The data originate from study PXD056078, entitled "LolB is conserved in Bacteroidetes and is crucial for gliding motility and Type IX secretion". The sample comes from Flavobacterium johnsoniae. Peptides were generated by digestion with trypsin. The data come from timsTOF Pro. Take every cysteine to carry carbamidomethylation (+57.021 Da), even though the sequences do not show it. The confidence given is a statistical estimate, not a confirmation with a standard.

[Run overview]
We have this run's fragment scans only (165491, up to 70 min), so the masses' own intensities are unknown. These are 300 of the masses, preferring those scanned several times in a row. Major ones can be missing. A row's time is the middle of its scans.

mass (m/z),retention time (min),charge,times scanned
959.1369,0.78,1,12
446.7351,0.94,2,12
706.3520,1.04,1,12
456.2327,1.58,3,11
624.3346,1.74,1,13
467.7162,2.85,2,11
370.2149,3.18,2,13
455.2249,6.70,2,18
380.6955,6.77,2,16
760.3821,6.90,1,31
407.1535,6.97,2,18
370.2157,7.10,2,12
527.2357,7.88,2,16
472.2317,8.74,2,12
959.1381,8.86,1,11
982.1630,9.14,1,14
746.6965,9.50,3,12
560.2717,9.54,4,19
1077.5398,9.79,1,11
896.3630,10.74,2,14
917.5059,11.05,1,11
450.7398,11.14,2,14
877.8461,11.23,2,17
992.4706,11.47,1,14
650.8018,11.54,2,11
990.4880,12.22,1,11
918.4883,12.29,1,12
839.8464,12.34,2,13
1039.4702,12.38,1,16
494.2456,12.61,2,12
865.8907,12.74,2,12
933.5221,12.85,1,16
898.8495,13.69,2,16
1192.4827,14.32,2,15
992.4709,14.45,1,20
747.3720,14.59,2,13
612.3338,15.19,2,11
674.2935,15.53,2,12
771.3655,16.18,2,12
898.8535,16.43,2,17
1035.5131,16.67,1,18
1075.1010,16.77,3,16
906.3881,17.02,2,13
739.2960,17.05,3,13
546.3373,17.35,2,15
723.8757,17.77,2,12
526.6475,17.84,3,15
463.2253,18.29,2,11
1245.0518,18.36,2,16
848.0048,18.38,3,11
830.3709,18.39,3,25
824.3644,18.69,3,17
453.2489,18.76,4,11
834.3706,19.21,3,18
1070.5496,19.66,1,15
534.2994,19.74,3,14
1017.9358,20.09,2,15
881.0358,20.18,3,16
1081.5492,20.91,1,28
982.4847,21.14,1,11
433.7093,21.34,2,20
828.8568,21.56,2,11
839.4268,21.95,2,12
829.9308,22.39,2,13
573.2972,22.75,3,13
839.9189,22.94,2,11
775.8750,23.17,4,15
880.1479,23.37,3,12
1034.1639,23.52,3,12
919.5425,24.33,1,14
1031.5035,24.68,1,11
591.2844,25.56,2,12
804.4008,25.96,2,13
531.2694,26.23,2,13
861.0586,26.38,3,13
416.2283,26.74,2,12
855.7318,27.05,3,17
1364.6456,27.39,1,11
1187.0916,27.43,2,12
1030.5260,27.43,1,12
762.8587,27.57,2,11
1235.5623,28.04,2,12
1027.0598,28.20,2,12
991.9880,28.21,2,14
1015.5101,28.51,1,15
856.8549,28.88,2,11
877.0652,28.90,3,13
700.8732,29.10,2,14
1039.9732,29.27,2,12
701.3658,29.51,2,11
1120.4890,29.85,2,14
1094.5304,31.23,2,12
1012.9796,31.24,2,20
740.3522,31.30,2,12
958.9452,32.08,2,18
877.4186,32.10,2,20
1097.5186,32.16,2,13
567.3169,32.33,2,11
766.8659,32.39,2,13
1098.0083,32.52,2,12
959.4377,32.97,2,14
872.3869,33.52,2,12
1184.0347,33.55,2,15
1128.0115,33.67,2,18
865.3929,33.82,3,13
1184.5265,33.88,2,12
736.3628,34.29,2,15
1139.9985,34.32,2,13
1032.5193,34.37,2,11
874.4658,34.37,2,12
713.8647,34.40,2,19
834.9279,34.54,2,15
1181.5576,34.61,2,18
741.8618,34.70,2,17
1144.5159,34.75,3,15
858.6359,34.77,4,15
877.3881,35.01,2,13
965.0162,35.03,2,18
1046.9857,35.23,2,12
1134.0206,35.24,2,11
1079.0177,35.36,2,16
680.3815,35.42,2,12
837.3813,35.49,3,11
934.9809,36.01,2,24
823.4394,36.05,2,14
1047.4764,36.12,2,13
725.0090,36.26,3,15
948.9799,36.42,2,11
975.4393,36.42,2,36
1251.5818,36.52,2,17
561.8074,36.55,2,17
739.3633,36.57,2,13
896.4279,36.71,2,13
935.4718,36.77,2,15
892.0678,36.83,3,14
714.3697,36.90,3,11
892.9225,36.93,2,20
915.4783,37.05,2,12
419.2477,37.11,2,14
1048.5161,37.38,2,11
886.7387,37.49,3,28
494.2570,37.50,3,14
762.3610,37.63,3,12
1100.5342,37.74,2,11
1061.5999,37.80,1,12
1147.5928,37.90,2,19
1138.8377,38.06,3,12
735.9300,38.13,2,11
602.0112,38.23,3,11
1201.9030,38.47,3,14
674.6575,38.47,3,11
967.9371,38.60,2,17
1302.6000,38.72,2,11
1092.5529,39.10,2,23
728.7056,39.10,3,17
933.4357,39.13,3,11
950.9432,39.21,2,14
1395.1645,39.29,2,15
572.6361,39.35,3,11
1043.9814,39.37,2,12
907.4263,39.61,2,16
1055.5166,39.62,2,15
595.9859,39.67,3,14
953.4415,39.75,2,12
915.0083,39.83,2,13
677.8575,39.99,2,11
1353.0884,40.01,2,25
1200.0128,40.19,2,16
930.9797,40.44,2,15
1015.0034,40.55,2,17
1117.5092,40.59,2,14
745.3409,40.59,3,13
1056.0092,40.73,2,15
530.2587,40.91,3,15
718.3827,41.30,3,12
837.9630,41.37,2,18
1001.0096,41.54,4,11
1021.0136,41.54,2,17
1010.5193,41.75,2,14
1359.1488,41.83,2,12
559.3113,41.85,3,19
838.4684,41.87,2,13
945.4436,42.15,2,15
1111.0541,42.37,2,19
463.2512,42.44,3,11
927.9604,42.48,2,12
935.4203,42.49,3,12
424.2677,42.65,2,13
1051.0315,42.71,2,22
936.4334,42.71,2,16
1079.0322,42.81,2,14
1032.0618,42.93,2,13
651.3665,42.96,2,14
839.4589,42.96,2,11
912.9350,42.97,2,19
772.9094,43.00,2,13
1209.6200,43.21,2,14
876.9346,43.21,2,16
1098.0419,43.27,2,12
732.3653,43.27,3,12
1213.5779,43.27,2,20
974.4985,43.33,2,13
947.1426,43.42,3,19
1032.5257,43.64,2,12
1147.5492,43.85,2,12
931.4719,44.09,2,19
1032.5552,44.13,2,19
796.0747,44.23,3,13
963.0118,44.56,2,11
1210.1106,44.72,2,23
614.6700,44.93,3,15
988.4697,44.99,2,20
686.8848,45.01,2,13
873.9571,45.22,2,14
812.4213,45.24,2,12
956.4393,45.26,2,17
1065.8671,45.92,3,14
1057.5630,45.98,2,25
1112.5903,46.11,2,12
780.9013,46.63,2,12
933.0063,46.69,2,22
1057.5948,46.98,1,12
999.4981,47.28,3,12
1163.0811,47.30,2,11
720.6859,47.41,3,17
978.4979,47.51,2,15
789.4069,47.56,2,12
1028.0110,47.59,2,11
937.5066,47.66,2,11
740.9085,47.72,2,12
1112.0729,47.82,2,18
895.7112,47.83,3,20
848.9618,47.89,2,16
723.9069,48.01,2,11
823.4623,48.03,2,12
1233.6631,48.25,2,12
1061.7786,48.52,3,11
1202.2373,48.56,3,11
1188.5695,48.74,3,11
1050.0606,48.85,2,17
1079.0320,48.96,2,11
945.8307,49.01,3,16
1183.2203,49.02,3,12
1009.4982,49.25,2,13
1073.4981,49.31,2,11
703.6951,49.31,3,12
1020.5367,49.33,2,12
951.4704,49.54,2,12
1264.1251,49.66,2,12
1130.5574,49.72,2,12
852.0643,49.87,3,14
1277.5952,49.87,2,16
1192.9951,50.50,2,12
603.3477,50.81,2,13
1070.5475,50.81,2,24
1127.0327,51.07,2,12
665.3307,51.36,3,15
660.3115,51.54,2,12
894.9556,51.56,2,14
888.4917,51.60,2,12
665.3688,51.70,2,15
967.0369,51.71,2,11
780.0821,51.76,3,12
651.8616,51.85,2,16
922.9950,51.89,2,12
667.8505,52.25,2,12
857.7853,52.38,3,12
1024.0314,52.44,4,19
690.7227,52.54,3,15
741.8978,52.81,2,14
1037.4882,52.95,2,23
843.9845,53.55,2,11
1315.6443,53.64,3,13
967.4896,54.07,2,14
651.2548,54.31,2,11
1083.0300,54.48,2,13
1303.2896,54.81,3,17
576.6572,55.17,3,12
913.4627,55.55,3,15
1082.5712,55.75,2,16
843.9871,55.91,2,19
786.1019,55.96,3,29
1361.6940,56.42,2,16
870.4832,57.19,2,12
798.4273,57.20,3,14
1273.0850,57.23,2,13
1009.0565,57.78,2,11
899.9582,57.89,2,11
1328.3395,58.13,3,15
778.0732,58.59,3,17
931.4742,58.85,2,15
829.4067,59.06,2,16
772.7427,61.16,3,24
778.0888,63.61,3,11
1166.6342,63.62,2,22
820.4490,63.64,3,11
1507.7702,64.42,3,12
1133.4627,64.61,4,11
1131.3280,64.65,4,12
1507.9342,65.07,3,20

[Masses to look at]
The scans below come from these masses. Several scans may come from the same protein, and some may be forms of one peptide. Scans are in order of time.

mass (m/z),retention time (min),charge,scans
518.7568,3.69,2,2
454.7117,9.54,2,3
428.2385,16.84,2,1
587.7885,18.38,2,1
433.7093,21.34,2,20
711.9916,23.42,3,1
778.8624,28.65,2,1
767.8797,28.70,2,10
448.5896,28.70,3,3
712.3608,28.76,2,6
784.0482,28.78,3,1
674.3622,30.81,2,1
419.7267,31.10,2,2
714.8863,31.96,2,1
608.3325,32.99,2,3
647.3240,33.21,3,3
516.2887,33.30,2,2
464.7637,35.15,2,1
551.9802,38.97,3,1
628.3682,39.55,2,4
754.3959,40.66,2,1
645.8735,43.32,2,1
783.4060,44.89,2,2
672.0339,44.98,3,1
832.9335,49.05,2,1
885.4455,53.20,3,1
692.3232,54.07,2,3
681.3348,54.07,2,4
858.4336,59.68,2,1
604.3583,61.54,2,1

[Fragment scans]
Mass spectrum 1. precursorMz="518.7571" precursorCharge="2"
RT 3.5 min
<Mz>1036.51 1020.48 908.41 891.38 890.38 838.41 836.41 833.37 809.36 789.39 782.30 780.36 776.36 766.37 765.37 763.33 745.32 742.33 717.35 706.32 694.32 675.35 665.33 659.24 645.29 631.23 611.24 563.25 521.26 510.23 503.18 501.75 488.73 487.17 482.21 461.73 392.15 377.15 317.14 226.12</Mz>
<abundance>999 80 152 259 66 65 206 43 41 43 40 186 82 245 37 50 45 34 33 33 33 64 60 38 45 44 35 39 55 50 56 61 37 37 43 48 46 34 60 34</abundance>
Possible peptides:
1. KQDFEGANK 0.99
Fragment ions: 665.33 -> y(6) | 780.36 -> y(7) | 908.41 -> y(8) | 776.36 -> b(7) | 763.33 -> y(7)-NH3 | 891.38 -> y(8)-NH3 | 1036.51 -> precursor | 392.15 -> int DFE

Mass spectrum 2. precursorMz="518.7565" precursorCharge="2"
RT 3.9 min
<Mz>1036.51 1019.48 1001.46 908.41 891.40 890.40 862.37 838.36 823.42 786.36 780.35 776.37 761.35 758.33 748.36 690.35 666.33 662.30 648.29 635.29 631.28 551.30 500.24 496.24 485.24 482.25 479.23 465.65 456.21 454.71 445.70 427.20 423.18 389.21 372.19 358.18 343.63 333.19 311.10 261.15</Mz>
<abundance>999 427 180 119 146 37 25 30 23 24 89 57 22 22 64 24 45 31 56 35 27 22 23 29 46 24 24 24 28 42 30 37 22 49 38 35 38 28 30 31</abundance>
The same precursor as scan 1 and at about the same time. Shared peaks include scan 1's b(7), y(7) and y(8).
Possible peptides:
1. KQDFEGANK 0.99
Fragment ions: 261.15 -> y(2) | 389.21 -> y(4) | 780.35 -> y(7) | 908.41 -> y(8) | 454.71 -> y(8)²⁺ | 372.19 -> b(3) | 648.29 -> b(5) | 776.37 -> b(7) | 890.40 -> b(8) | 445.70 -> b(8)²⁺ | 500.24 -> y(5)-H2O | 891.40 -> y(8)-NH3 | 631.28 -> b(5)-NH3 | 758.33 -> b(7)-H2O | 748.36 -> a(7) | 1036.51 -> precursor

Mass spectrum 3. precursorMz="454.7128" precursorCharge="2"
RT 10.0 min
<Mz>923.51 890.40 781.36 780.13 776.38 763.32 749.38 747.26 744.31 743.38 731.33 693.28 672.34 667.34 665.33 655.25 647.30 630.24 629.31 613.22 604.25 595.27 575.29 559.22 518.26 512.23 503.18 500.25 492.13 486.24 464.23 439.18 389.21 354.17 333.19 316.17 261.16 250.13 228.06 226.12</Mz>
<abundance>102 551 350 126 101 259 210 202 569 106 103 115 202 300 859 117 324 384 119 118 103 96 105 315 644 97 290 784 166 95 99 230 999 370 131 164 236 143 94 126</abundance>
Possible peptides:
1. QDFEGANK 0.99
Fragment ions: 261.16 -> y(2) | 389.21 -> y(4) | 518.26 -> y(5) | 665.33 -> y(6) | 500.25 -> y(5)-H2O | 763.32 -> y(7)-NH3 | 503.18 -> b(4)-NH3 | 559.22 -> b(5)-H2O | 630.24 -> b(6)-H2O | 744.31 -> b(7)-H2O

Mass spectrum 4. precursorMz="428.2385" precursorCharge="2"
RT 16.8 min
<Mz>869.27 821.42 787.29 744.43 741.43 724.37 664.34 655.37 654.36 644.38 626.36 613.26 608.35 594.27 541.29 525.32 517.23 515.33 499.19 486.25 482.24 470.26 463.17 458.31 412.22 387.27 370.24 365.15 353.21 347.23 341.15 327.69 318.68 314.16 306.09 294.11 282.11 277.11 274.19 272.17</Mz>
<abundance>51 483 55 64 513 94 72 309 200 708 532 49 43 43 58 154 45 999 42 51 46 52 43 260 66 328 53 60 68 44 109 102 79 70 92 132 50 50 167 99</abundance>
Possible peptides:
1. NPEGALVR 0.99
Fragment ions: 274.19 -> y(2) | 387.27 -> y(3) | 458.31 -> y(4) | 515.33 -> y(5) | 644.38 -> y(6) | 741.43 -> y(7) | 341.15 -> b(3) | 370.24 -> y(3)-NH3 | 626.36 -> y(6)-H2O | 664.34 -> b(7)-NH3

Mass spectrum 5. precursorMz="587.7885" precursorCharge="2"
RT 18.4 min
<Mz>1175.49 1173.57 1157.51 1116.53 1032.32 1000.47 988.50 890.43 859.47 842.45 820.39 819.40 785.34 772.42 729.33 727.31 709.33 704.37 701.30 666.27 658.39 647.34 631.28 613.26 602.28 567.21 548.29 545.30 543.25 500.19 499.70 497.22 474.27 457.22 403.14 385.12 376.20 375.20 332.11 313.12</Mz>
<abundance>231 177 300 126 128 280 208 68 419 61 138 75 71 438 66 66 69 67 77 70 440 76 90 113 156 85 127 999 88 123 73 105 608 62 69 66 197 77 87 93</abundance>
Possible peptides:
1. ADESNLAVAER 0.99
Fragment ions: 375.20 -> y(3) | 474.27 -> y(4) | 545.30 -> y(5) | 658.39 -> y(6) | 772.42 -> y(7) | 859.47 -> y(8) | 988.50 -> y(9) | 403.14 -> b(4) | 701.30 -> b(7) | 1000.47 -> b(10) | 842.45 -> y(8)-NH3 | 613.26 -> b(6)-NH3 | 332.11 -> int DES

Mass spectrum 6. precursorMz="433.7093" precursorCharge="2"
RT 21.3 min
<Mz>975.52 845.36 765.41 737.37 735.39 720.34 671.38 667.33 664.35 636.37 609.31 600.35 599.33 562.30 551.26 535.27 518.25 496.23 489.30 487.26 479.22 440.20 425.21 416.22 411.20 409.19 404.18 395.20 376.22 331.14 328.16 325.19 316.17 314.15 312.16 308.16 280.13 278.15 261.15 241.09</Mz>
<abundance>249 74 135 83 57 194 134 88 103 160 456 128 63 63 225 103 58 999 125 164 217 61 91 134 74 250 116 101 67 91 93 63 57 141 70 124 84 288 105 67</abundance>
Possible peptides:
1. EQISMMK 0.95
Fragment ions: 278.15 -> y(2) | 409.19 -> y(3) | 496.23 -> y(4) | 609.31 -> y(5) | 737.37 -> y(6) | 720.34 -> y(6)-NH3

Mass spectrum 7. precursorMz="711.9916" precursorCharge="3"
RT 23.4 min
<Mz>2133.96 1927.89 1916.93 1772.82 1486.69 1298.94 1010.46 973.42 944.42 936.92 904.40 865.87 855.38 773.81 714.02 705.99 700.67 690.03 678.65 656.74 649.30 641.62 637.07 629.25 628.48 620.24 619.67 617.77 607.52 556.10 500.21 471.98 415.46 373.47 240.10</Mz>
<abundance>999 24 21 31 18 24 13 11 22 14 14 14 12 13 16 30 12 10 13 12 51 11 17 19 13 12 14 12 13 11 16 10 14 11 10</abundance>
Possible peptides:
1. TSSSHEEGCDRNWLINTK 0.60
2. something else 0.40
Fragment ions: 649.30 -> y(16)³⁺ | 500.21 -> b(5) | 629.25 -> b(6) | 773.81 -> b(13)²⁺ | 1927.89 -> y(16)-H2O | 705.99 -> precursor-H2O³⁺ | 2133.96 -> precursor

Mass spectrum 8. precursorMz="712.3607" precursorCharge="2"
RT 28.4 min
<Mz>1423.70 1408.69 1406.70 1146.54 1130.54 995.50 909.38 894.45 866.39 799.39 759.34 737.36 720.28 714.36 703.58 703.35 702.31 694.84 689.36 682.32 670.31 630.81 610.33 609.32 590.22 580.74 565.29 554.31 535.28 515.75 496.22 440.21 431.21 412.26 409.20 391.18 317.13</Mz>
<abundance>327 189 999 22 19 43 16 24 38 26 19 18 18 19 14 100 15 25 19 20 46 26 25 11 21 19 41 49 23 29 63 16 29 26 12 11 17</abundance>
Compared with scan 6, the neutral mass is about 557.30 Da heavier. Recurring here: scan 6's y(3), y(4) and y(6).
Possible peptides:
1. QGMLKEQISMMK 0.90
Fragment ions: 409.20 -> y(3) | 496.22 -> y(4) | 737.36 -> y(6) | 554.31 -> y(9)²⁺ | 317.13 -> b(3) | 1146.54 -> b(10) | 670.31 -> b(6)-NH3 | 703.35 -> precursor-H2O²⁺ | 1423.70 -> precursor

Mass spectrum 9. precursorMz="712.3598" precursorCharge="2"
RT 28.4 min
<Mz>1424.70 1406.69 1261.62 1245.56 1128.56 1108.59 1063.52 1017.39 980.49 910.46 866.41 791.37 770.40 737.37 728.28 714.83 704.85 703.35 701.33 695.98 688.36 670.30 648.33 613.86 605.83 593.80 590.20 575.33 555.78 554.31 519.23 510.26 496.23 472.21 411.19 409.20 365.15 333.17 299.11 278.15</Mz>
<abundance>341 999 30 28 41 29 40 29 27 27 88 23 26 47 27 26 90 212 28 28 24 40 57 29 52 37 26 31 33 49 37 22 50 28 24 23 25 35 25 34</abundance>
The same precursor as scan 8 and at about the same time. Shared peaks include scan 8's y(3), y(4), y(6) and y(9)²⁺.
Possible peptides:
1. QGMLKEQISMMK 0.99
Fragment ions: 278.15 -> y(2) | 409.20 -> y(3) | 496.23 -> y(4) | 737.37 -> y(6) | 866.41 -> y(7) | 554.31 -> y(9)²⁺ | 648.33 -> y(11)²⁺ | 299.11 -> b(3)-H2O | 1128.56 -> b(10)-H2O | 703.35 -> precursor-H2O²⁺

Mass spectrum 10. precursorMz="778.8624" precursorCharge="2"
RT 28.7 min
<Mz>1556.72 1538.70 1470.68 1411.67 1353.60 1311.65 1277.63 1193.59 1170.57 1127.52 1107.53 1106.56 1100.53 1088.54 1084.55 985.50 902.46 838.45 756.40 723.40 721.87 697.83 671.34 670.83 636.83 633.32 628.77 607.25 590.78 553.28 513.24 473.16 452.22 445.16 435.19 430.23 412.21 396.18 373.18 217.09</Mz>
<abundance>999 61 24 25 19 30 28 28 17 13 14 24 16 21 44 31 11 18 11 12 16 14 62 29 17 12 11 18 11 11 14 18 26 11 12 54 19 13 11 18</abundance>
Possible peptides:
1. SEFSPLASNATPEGK + a sodium ion in place of a proton (+21.982 Da) (site open) 0.40
2. something else 0.60
Fragment ions: 452.22 -> y(4) | 1106.56 -> y(11) | 1193.59 -> y(12) | 1353.60 -> b(13) | 435.19 -> y(4)-NH3 | 1088.54 -> y(11)-H2O

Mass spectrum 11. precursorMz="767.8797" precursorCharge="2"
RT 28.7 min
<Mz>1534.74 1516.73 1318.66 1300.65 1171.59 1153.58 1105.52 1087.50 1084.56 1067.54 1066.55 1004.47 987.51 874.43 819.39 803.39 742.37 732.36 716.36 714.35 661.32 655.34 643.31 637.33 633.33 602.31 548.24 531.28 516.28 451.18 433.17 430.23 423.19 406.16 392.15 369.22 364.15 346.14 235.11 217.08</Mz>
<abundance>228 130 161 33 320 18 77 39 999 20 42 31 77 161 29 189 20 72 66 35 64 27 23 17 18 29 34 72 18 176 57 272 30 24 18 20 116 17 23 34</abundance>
Possible peptides:
1. SEFSPLASNATPEGK 0.99
Fragment ions: 430.23 -> y(4) | 531.28 -> y(5) | 602.31 -> y(6) | 716.36 -> y(7) | 803.39 -> y(8) | 874.43 -> y(9) | 987.51 -> y(10) | 1084.56 -> y(11) | 1171.59 -> y(12) | 1318.66 -> y(13) | 217.08 -> b(2) | 364.15 -> b(3) | 451.18 -> b(4) | 548.24 -> b(5) | 661.32 -> b(6) | 732.36 -> b(7) | 819.39 -> b(8) | 1004.47 -> b(10) | 1105.52 -> b(11) | 1066.55 -> y(11)-H2O | 1067.54 -> y(11)-NH3 | 1153.58 -> y(12)-H2O | 1300.65 -> y(13)-H2O | 346.14 -> b(3)-H2O | 433.17 -> b(4)-H2O | 643.31 -> b(6)-H2O | 714.35 -> b(7)-H2O | 1087.50 -> b(11)-H2O | 423.19 -> a(4) | 633.33 -> a(6) | 1534.74 -> precursor | 235.11 -> int FS | 369.22 -> int SPLA

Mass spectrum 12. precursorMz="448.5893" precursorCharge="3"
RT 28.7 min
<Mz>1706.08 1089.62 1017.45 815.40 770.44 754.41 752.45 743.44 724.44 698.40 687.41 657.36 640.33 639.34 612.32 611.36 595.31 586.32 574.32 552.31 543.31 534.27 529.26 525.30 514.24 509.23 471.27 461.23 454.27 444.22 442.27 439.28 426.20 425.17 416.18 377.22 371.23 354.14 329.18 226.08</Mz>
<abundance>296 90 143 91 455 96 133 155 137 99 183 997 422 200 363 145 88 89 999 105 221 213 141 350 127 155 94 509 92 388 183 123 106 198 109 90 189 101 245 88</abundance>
Possible peptides:
1. KLEATNLLNEAK 0.99
Fragment ions: 461.23 -> y(4) | 574.32 -> y(5) | 687.41 -> y(6) | 371.23 -> b(3) | 442.27 -> b(4) | 543.31 -> b(5) | 657.36 -> b(6) | 329.18 -> b(6)²⁺ | 770.44 -> b(7) | 525.30 -> b(5)-H2O | 639.34 -> b(6)-H2O | 640.33 -> b(6)-NH3 | 377.22 -> b(7)-NH3²⁺ | 416.18 -> int EATN

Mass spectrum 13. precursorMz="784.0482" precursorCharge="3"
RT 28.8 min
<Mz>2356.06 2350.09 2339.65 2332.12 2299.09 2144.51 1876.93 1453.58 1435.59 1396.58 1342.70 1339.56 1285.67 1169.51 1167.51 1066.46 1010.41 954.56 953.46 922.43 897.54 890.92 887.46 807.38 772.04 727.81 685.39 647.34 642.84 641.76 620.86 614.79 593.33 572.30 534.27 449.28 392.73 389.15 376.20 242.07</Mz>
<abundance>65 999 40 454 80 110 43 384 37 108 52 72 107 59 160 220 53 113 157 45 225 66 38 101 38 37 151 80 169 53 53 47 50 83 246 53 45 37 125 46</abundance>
Possible peptides:
1. ATGKDVIVIGGGDTGSDCIGTSNR 0.99
Fragment ions: 376.20 -> y(3) | 534.27 -> y(5) | 647.34 -> y(6) | 807.38 -> y(7) | 1066.46 -> y(10) | 1167.51 -> y(11) | 641.76 -> y(12)²⁺ | 1339.56 -> y(13) | 1396.58 -> y(14) | 1453.58 -> y(15) | 572.30 -> b(6) | 685.39 -> b(7) | 392.73 -> b(8)²⁺ | 897.54 -> b(9) | 449.28 -> b(9)²⁺ | 954.56 -> b(10) | 642.84 -> b(14)²⁺ | 1435.59 -> y(15)-H2O | 389.15 -> int DCI

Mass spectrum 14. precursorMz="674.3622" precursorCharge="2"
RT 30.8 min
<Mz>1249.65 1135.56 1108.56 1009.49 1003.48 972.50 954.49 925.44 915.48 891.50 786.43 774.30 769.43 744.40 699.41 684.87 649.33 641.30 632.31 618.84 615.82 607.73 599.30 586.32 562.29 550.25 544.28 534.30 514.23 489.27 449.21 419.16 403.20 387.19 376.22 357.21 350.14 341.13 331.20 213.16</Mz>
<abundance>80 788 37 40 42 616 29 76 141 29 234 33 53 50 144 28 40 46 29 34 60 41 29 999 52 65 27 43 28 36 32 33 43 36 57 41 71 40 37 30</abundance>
Possible peptides:
1. VLYGESIPDQVK 0.99
Fragment ions: 489.27 -> y(4) | 586.32 -> y(5) | 699.41 -> y(6) | 786.43 -> y(7) | 915.48 -> y(8) | 972.50 -> y(9) | 1135.56 -> y(10) | 213.16 -> b(2) | 376.22 -> b(3) | 562.29 -> b(5) | 649.33 -> b(6) | 357.21 -> y(3)-NH3 | 954.49 -> y(9)-H2O | 615.82 -> y(11)-H2O²⁺ | 544.28 -> b(5)-H2O | 744.40 -> b(7)-H2O | 350.14 -> int YGE | 387.19 -> int GESI

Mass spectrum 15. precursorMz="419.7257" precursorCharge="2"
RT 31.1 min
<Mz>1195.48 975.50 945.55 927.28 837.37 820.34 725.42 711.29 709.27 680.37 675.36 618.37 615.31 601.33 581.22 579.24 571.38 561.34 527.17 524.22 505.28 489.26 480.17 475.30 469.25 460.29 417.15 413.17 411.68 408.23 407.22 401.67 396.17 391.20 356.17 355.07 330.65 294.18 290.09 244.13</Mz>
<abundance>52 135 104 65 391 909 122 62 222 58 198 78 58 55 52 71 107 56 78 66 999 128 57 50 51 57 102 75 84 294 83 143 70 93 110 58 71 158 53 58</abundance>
Possible peptides:
1. YGIPNFK 0.98
Fragment ions: 294.18 -> y(2) | 408.23 -> y(3) | 505.28 -> y(4) | 618.37 -> y(5) | 391.20 -> y(3)-NH3 | 601.33 -> y(5)-NH3

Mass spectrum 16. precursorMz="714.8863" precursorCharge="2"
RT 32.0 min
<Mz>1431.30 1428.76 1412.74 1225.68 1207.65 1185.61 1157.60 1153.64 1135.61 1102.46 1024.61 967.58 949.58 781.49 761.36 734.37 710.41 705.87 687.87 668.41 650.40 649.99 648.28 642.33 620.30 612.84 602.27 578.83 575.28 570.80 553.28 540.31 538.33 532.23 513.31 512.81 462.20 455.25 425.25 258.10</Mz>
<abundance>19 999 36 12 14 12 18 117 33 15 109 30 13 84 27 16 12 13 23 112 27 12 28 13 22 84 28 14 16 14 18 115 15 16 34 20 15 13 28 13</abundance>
Possible peptides:
1. GFAEGWIKPQAPK 0.99
Fragment ions: 540.31 -> y(5) | 668.41 -> y(6) | 781.49 -> y(7) | 967.58 -> y(8) | 1024.61 -> y(9) | 512.81 -> y(9)²⁺ | 1153.64 -> y(10) | 612.84 -> y(11)²⁺ | 462.20 -> b(5) | 648.28 -> b(6) | 761.36 -> b(7) | 1185.61 -> b(11) | 425.25 -> y(4)-H2O | 1135.61 -> y(10)-H2O | 1207.65 -> y(11)-NH3 | 705.87 -> precursor-H2O²⁺ | 1428.76 -> precursor

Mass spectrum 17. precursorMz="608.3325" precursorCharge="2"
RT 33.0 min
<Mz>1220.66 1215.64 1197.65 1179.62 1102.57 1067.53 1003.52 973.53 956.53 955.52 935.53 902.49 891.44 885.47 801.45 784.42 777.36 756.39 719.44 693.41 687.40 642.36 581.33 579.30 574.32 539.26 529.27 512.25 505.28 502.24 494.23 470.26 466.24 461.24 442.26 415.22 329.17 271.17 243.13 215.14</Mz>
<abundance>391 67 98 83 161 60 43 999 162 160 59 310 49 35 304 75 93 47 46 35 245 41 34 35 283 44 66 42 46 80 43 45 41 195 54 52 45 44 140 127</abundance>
Relative to scan 12, the neutral mass is about 128.10 Da lighter. Recurring here: that scan's y(4), y(5) and y(6). Shifted by that mass: scan 12's b(3) to 243.13 (b(2) here), b(5) to 415.22 (b(4) here), b(6) to 529.27 (b(5) here), b(7) to 642.36 (b(6) here).
Possible peptides:
1. LEATNLLNEAK 0.99
Fragment ions: 461.24 -> y(4) | 574.32 -> y(5) | 687.40 -> y(6) | 801.45 -> y(7) | 902.49 -> y(8) | 973.53 -> y(9) | 1102.57 -> y(10) | 243.13 -> b(2) | 415.22 -> b(4) | 529.27 -> b(5) | 642.36 -> b(6) | 784.42 -> y(7)-NH3 | 885.47 -> y(8)-NH3 | 955.52 -> y(9)-H2O | 215.14 -> a(2) | 470.26 -> int LLNE | 956.53 -> y(9)-H2O 13C

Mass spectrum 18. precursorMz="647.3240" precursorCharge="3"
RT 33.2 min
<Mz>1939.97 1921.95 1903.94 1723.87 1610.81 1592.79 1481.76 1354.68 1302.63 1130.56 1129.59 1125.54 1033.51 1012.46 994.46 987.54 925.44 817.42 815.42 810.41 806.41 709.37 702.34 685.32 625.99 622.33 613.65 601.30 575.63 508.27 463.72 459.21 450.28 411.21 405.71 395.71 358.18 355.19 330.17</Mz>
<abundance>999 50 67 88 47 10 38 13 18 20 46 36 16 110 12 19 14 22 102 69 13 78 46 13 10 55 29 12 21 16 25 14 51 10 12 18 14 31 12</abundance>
Possible peptides:
1. QGMLKEQISMMKEQMK 0.60
2. something else 0.40
Fragment ions: 925.44 -> y(7) | 1012.46 -> y(8) | 1125.54 -> y(9) | 815.42 -> b(7) | 508.27 -> b(9)²⁺ | 994.46 -> y(8)-H2O | 1939.97 -> precursor

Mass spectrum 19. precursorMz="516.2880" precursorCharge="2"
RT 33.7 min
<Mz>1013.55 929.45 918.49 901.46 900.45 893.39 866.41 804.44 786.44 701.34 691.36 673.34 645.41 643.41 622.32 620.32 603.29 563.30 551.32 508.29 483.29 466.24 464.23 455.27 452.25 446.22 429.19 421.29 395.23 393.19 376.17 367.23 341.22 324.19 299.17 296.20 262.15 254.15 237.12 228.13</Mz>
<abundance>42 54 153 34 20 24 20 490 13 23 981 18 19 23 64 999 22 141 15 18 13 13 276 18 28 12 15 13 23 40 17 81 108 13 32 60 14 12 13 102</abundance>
Possible peptides:
1. LNLAGVAMSR 0.99
Fragment ions: 262.15 -> y(2) | 393.19 -> y(3) | 464.23 -> y(4) | 563.30 -> y(5) | 620.32 -> y(6) | 691.36 -> y(7) | 804.44 -> y(8) | 918.49 -> y(9) | 228.13 -> b(2) | 341.22 -> b(3) | 376.17 -> y(3)-NH3 | 446.22 -> y(4)-H2O | 603.29 -> y(6)-NH3 | 673.34 -> y(7)-H2O | 786.44 -> y(8)-H2O | 901.46 -> y(9)-NH3 | 324.19 -> b(3)-NH3 | 395.23 -> b(4)-NH3 | 452.25 -> b(5)-NH3 | 551.32 -> b(6)-NH3 | 299.17 -> int NLA

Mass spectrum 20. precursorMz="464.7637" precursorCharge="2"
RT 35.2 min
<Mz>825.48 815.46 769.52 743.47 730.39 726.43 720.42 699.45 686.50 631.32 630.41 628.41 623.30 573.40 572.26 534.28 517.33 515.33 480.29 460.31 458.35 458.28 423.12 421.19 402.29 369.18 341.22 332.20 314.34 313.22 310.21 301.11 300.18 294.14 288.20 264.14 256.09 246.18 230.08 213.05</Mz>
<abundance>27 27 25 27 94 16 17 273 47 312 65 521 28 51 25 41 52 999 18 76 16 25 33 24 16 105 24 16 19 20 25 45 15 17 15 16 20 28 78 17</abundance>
Possible peptides:
1. DNAIGGLLR 0.99
Fragment ions: 288.20 -> y(2) | 515.33 -> y(5) | 628.41 -> y(6) | 699.45 -> y(7) | 230.08 -> b(2) | 301.11 -> b(3) | 213.05 -> b(2)-NH3 | 341.22 -> int IGGL

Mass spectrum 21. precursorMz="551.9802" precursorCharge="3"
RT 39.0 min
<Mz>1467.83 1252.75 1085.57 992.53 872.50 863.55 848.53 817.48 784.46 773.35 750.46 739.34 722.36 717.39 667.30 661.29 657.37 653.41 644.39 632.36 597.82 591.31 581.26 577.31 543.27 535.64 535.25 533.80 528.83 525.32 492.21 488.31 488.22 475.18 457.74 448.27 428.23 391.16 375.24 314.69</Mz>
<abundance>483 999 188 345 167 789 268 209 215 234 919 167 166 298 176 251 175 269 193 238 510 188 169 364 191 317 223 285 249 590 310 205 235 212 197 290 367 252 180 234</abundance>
Possible peptides:
1. SVTNFEILPKPPVGR 0.90
Fragment ions: 525.32 -> y(5) | 653.41 -> y(6) | 750.46 -> y(7) | 863.55 -> y(8) | 1252.75 -> y(11) | 1467.83 -> y(13) | 391.16 -> int NFE | 492.21 -> int TNFE

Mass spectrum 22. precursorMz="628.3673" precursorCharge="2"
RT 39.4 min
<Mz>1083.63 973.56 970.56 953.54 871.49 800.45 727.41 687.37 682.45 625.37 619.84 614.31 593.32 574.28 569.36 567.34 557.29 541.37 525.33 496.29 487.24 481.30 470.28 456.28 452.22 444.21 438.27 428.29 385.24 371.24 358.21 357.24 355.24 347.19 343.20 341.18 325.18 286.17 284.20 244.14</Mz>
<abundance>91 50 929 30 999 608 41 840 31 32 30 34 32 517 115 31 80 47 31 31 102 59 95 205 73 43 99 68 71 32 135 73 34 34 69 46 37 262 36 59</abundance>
Possible peptides:
1. TAIVAILSENPK 0.99
Fragment ions: 358.21 -> y(3) | 487.24 -> y(4) | 574.28 -> y(5) | 687.37 -> y(6) | 800.45 -> y(7) | 871.49 -> y(8) | 970.56 -> y(9) | 1083.63 -> y(10) | 286.17 -> b(3) | 385.24 -> b(4) | 456.28 -> b(5) | 569.36 -> b(6) | 682.45 -> b(7) | 341.18 -> y(3)-NH3 | 953.54 -> y(9)-NH3 | 438.27 -> b(5)-H2O | 428.29 -> a(5) | 541.37 -> a(6) | 619.84 -> precursor-NH3²⁺ | 284.20 -> int AIV | 444.21 -> int LSEN

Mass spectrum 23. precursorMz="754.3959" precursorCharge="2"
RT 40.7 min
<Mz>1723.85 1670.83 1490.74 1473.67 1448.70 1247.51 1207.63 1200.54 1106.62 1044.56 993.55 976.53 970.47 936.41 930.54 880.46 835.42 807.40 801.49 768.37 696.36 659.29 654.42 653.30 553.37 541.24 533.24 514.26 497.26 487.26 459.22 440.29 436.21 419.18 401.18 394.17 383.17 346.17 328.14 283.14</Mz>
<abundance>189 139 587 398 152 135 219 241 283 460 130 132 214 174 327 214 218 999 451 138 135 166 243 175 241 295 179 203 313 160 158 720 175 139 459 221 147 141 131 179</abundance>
Possible peptides:
1. VSNYNEFTIPVPK 0.99
Fragment ions: 440.29 -> y(4) | 553.37 -> y(5) | 654.42 -> y(6) | 801.49 -> y(7) | 930.54 -> y(8) | 1044.56 -> y(9) | 1207.63 -> y(10) | 283.14 -> b(3)-H2O

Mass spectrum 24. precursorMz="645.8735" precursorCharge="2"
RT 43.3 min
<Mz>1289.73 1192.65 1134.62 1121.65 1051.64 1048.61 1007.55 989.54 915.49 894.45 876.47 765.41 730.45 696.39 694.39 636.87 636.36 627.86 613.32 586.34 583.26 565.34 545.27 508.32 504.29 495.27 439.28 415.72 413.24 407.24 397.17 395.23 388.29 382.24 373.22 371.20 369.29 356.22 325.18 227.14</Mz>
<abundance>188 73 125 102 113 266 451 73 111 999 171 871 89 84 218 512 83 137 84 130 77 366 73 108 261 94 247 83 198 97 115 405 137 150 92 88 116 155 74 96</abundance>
Possible peptides:
1. VAILEAEGITFK 0.99
Fragment ions: 395.23 -> y(3) | 508.32 -> y(4) | 565.34 -> y(5) | 765.41 -> y(7) | 894.45 -> y(8) | 1007.55 -> y(9) | 989.54 -> y(9)-H2O | 495.27 -> y(9)-H2O²⁺ | 636.87 -> precursor-H2O²⁺ | 356.22 -> int ILE

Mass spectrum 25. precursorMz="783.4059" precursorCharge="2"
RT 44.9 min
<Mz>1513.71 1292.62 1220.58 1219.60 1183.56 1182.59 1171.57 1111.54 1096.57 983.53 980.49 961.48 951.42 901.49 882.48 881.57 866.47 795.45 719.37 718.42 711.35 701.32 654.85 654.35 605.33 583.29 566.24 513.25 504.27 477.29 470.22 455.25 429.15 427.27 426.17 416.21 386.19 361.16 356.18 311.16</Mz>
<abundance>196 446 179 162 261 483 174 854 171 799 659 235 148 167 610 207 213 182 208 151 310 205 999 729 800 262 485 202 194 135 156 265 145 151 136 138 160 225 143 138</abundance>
Possible peptides:
1. GVVQAMDFLTQQTK 0.90
Fragment ions: 504.27 -> y(4) | 605.33 -> y(5) | 980.49 -> y(8) | 1111.54 -> y(9) | 1182.59 -> y(10) | 701.32 -> b(7) | 961.48 -> b(9) | 583.29 -> y(10)-NH3²⁺ | 1292.62 -> y(11)-H2O

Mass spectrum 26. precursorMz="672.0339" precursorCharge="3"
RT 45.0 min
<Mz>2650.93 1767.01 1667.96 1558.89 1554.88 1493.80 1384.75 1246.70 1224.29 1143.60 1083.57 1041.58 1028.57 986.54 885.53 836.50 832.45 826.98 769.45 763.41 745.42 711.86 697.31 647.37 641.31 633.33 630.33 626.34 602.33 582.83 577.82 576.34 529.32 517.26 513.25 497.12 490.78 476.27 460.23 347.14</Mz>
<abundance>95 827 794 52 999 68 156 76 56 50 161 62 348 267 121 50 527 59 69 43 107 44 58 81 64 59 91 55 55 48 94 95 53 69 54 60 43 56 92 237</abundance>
Possible peptides:
1. SCVLGIIKDPVSIENIEK 0.99
Fragment ions: 745.42 -> y(6) | 832.45 -> y(7) | 1028.57 -> y(9) | 1143.60 -> y(10) | 1384.75 -> y(12) | 1554.88 -> y(14) | 1667.96 -> y(15) | 1767.01 -> y(16) | 347.14 -> b(3) | 460.23 -> b(4) | 630.33 -> b(6) | 986.54 -> b(9) | 1083.57 -> b(10) | 582.83 -> b(11)-H2O²⁺ | 626.34 -> b(12)-H2O²⁺ | 1493.80 -> b(14)-H2O

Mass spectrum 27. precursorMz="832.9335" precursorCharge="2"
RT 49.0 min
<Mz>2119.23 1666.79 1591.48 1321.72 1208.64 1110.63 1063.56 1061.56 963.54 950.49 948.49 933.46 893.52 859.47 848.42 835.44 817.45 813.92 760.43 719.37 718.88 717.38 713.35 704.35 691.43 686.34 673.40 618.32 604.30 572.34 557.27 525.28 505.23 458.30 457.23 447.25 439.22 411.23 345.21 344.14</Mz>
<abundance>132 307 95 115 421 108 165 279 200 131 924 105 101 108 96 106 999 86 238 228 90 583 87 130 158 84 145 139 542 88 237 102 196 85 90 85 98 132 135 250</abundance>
Possible peptides:
1. EVDLFLMGSTNLPTK 0.99
Fragment ions: 345.21 -> y(3) | 458.30 -> y(4) | 572.34 -> y(5) | 673.40 -> y(6) | 760.43 -> y(7) | 817.45 -> y(8) | 948.49 -> y(9) | 1061.56 -> y(10) | 1208.64 -> y(11) | 1321.72 -> y(12) | 718.88 -> y(13)²⁺ | 344.14 -> b(3) | 457.23 -> b(4) | 604.30 -> b(5) | 717.38 -> b(6) | 848.42 -> b(7) | 439.22 -> b(4)-H2O

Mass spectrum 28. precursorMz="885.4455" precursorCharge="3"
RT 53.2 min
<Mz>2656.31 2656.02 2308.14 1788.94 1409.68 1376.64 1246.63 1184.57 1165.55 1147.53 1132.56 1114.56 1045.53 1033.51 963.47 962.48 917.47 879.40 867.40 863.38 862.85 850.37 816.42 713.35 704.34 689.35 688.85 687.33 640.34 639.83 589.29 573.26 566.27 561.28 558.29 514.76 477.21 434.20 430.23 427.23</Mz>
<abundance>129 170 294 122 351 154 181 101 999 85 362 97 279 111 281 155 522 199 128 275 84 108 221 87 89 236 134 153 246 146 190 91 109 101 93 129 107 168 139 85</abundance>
Possible peptides:
1. QQGYLNYLQGIMLSQTNINQAEK 0.99
Fragment ions: 589.29 -> y(5) | 816.42 -> y(7) | 917.47 -> y(8) | 1045.53 -> y(9) | 1132.56 -> y(10) | 688.85 -> y(12)²⁺ | 477.21 -> b(4) | 704.34 -> b(6) | 867.40 -> b(7) | 1165.55 -> b(10) | 1409.68 -> b(12) | 2308.14 -> b(20) | 514.76 -> y(9)-NH3²⁺ | 1114.56 -> y(10)-H2O | 573.26 -> b(5)-NH3 | 850.37 -> b(7)-NH3 | 962.48 -> b(8)-H2O | 963.47 -> b(8)-NH3 | 430.23 -> int LSQT

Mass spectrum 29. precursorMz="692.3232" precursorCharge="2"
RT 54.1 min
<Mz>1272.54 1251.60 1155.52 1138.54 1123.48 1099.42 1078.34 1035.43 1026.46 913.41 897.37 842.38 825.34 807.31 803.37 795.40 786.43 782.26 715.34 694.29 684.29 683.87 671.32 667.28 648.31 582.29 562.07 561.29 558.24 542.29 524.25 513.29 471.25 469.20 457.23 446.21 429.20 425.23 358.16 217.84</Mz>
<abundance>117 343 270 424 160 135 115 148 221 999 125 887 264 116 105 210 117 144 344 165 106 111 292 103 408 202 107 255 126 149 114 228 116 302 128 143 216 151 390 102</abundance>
Possible peptides: none found

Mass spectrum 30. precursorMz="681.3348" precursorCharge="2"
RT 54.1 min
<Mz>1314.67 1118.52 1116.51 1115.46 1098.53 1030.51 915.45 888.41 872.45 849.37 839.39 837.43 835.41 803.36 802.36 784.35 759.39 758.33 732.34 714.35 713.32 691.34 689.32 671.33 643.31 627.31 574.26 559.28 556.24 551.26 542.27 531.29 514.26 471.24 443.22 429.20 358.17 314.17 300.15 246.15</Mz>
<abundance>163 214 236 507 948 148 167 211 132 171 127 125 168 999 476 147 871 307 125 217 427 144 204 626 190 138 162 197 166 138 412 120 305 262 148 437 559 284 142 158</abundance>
Possible peptides:
1. LDEIAEMLNSIN 0.99
Fragment ions: 691.34 -> y(6) | 358.17 -> b(3) | 471.24 -> b(4) | 671.33 -> b(6) | 802.36 -> b(7) | 915.45 -> b(8) | 1116.51 -> b(10) | 803.36 -> y(7)-NH3 | 784.35 -> b(7)-H2O | 1098.53 -> b(10)-H2O | 314.17 -> int EIA | 429.20 -> int DEIA

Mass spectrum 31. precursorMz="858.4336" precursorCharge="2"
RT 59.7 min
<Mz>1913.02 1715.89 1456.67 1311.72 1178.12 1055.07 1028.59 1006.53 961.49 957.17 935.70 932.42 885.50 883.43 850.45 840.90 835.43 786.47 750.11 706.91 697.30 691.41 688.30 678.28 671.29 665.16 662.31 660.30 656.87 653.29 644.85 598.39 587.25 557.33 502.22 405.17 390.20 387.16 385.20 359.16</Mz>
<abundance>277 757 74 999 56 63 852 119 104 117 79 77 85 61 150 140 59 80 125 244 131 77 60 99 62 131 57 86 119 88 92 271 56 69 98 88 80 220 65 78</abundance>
Possible peptides:
1. SESTPWPFWPLQLK 0.90
Fragment ions: 598.39 -> y(5) | 1028.59 -> y(8) | 1311.72 -> y(10) | 405.17 -> b(4) | 502.22 -> b(5) | 688.30 -> b(6) | 932.42 -> b(8) | 1456.67 -> b(12) | 387.16 -> b(4)-H2O | 660.30 -> a(6) | 1715.89 -> precursor

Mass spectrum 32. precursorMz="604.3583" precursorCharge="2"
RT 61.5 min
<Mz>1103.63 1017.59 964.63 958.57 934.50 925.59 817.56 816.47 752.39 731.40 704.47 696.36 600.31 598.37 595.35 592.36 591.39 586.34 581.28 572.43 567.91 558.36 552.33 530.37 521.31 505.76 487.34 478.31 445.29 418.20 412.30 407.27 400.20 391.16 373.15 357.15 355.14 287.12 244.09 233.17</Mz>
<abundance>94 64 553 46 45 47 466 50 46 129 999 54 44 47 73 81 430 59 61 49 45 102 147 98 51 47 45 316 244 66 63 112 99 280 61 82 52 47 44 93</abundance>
Possible peptides:
1. NEFILLAFLK 0.99
Fragment ions: 407.27 -> y(3) | 478.31 -> y(4) | 591.39 -> y(5) | 704.47 -> y(6) | 817.56 -> y(7) | 964.63 -> y(8) | 244.09 -> b(2) | 391.16 -> b(3) | 373.15 -> b(3)-H2O | 600.31 -> b(5)-NH3 | 595.35 -> precursor-H2O²⁺ | 445.29 -> int LLAF

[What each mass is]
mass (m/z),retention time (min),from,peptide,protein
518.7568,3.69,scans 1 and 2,KQDFEGANK,DUF2892 domain-containing protein (A0A1M7DX48)
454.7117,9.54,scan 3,QDFEGANK,DUF2892 domain-containing protein (A0A1M7DX48)
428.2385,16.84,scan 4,NPEGALVR,DUF2892 domain-containing protein (A0A1M7DX48)
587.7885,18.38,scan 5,ADESNLAVAER,Glutamate synthase (NADH) small subunit (A0A1M5PXA3)
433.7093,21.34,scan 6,EQISMMK,DUF2892 domain-containing protein (A0A1M7DX48)
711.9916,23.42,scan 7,TSSSHEEGCDRNWLINTK (uncertain),"Glutamate synthase (NADH) small subunit (A0A1M5PXA3), if the peptide is right"
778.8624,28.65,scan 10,SEFSPLASNATPEGK with a sodium ion in place of a proton (+21.982 Da) (unlocalised) (only a guess),"Chemotaxis protein MotB (A0A1M6PAU9), if the peptide is right"
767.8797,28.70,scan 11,SEFSPLASNATPEGK,Chemotaxis protein MotB (A0A1M6PAU9)
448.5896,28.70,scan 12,KLEATNLLNEAK,DUF2892 domain-containing protein (A0A1M7DX48)
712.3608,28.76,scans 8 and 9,QGMLKEQISMMK,DUF2892 domain-containing protein (A0A1M7DX48)
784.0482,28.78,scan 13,ATGKDVIVIGGGDTGSDCIGTSNR,Glutamate synthase (NADH) small subunit (A0A1M5PXA3)
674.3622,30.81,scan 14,VLYGESIPDQVK,Glutamate synthase (NADH) small subunit (A0A1M5PXA3)
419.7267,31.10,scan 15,YGIPNFK,Glutamate synthase (NADH) small subunit (A0A1M5PXA3)
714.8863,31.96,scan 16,GFAEGWIKPQAPK,Glutamate synthase (NADH) small subunit (A0A1M5PXA3)
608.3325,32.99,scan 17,LEATNLLNEAK,DUF2892 domain-containing protein (A0A1M7DX48)
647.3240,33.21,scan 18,QGMLKEQISMMKEQMK (uncertain),"DUF2892 domain-containing protein (A0A1M7DX48), if the peptide is right"
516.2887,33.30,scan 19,LNLAGVAMSR,DUF2892 domain-containing protein (A0A1M7DX48)
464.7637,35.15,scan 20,DNAIGGLLR,Glutamate synthase (NADH) small subunit (A0A1M5PXA3)
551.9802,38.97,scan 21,SVTNFEILPKPPVGR,Glutamate synthase (NADH) small subunit (A0A1M5PXA3)
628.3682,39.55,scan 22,TAIVAILSENPK,Chemotaxis protein MotB (A0A1M6PAU9)
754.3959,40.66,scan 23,VSNYNEFTIPVPK,Glutamate synthase (NADH) small subunit (A0A1M5PXA3)
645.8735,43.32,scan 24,VAILEAEGITFK,Glutamate synthase (NADH) small subunit (A0A1M5PXA3)
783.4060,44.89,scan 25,GVVQAMDFLTQQTK,Glutamate synthase (NADH) small subunit (A0A1M5PXA3)
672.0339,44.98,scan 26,SCVLGIIKDPVSIENIEK,Glutamate synthase (NADH) small subunit (A0A1M5PXA3)
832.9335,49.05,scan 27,EVDLFLMGSTNLPTK,Glutamate synthase (NADH) small subunit (A0A1M5PXA3)
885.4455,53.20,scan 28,QQGYLNYLQGIMLSQTNINQAEK,DUF2892 domain-containing protein (A0A1M7DX48)
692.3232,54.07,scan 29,no label,-
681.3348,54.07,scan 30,LDEIAEMLNSIN,Chemotaxis protein MotB (A0A1M6PAU9)
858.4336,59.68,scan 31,SESTPWPFWPLQLK,Glutamate synthase (NADH) small subunit (A0A1M5PXA3)
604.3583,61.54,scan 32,NEFILLAFLK,DUF2892 domain-containing protein (A0A1M7DX48)

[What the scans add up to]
- Scans 1, 2, 3, 4, 6, 8, 9, 12, 17, 19, 28 and 32: 10 peptides of DUF2892 domain-containing protein (SAMN05444388_10382, A0A1M7DX48). These scans cover residues 47-56, 59-67, 74-81, 83-105, 126-135, 138-149 and 154-165 of its 171 residues. Scan 18 may belong here too.
- Scans 5, 13, 14, 15, 16, 20, 21, 23, 24, 25, 26, 27 and 31: 13 peptides of Glutamate synthase (NADH) small subunit (SAMN05444388_106101, A0A1M5PXA3). These scans cover residues 13-36, 104-121, 127-139, 175-190, 200-211, 252-301, 306-334 and 462-476 of its 484 residues. Scan 7 may belong here too.
- Scans 11, 22 and 30: 3 peptides of Chemotaxis protein MotB (SAMN05444388_10823, A0A1M6PAU9). These scans cover residues 252-263, 275-289 and 303-314 of its 314 residues. Scan 10 may belong here too.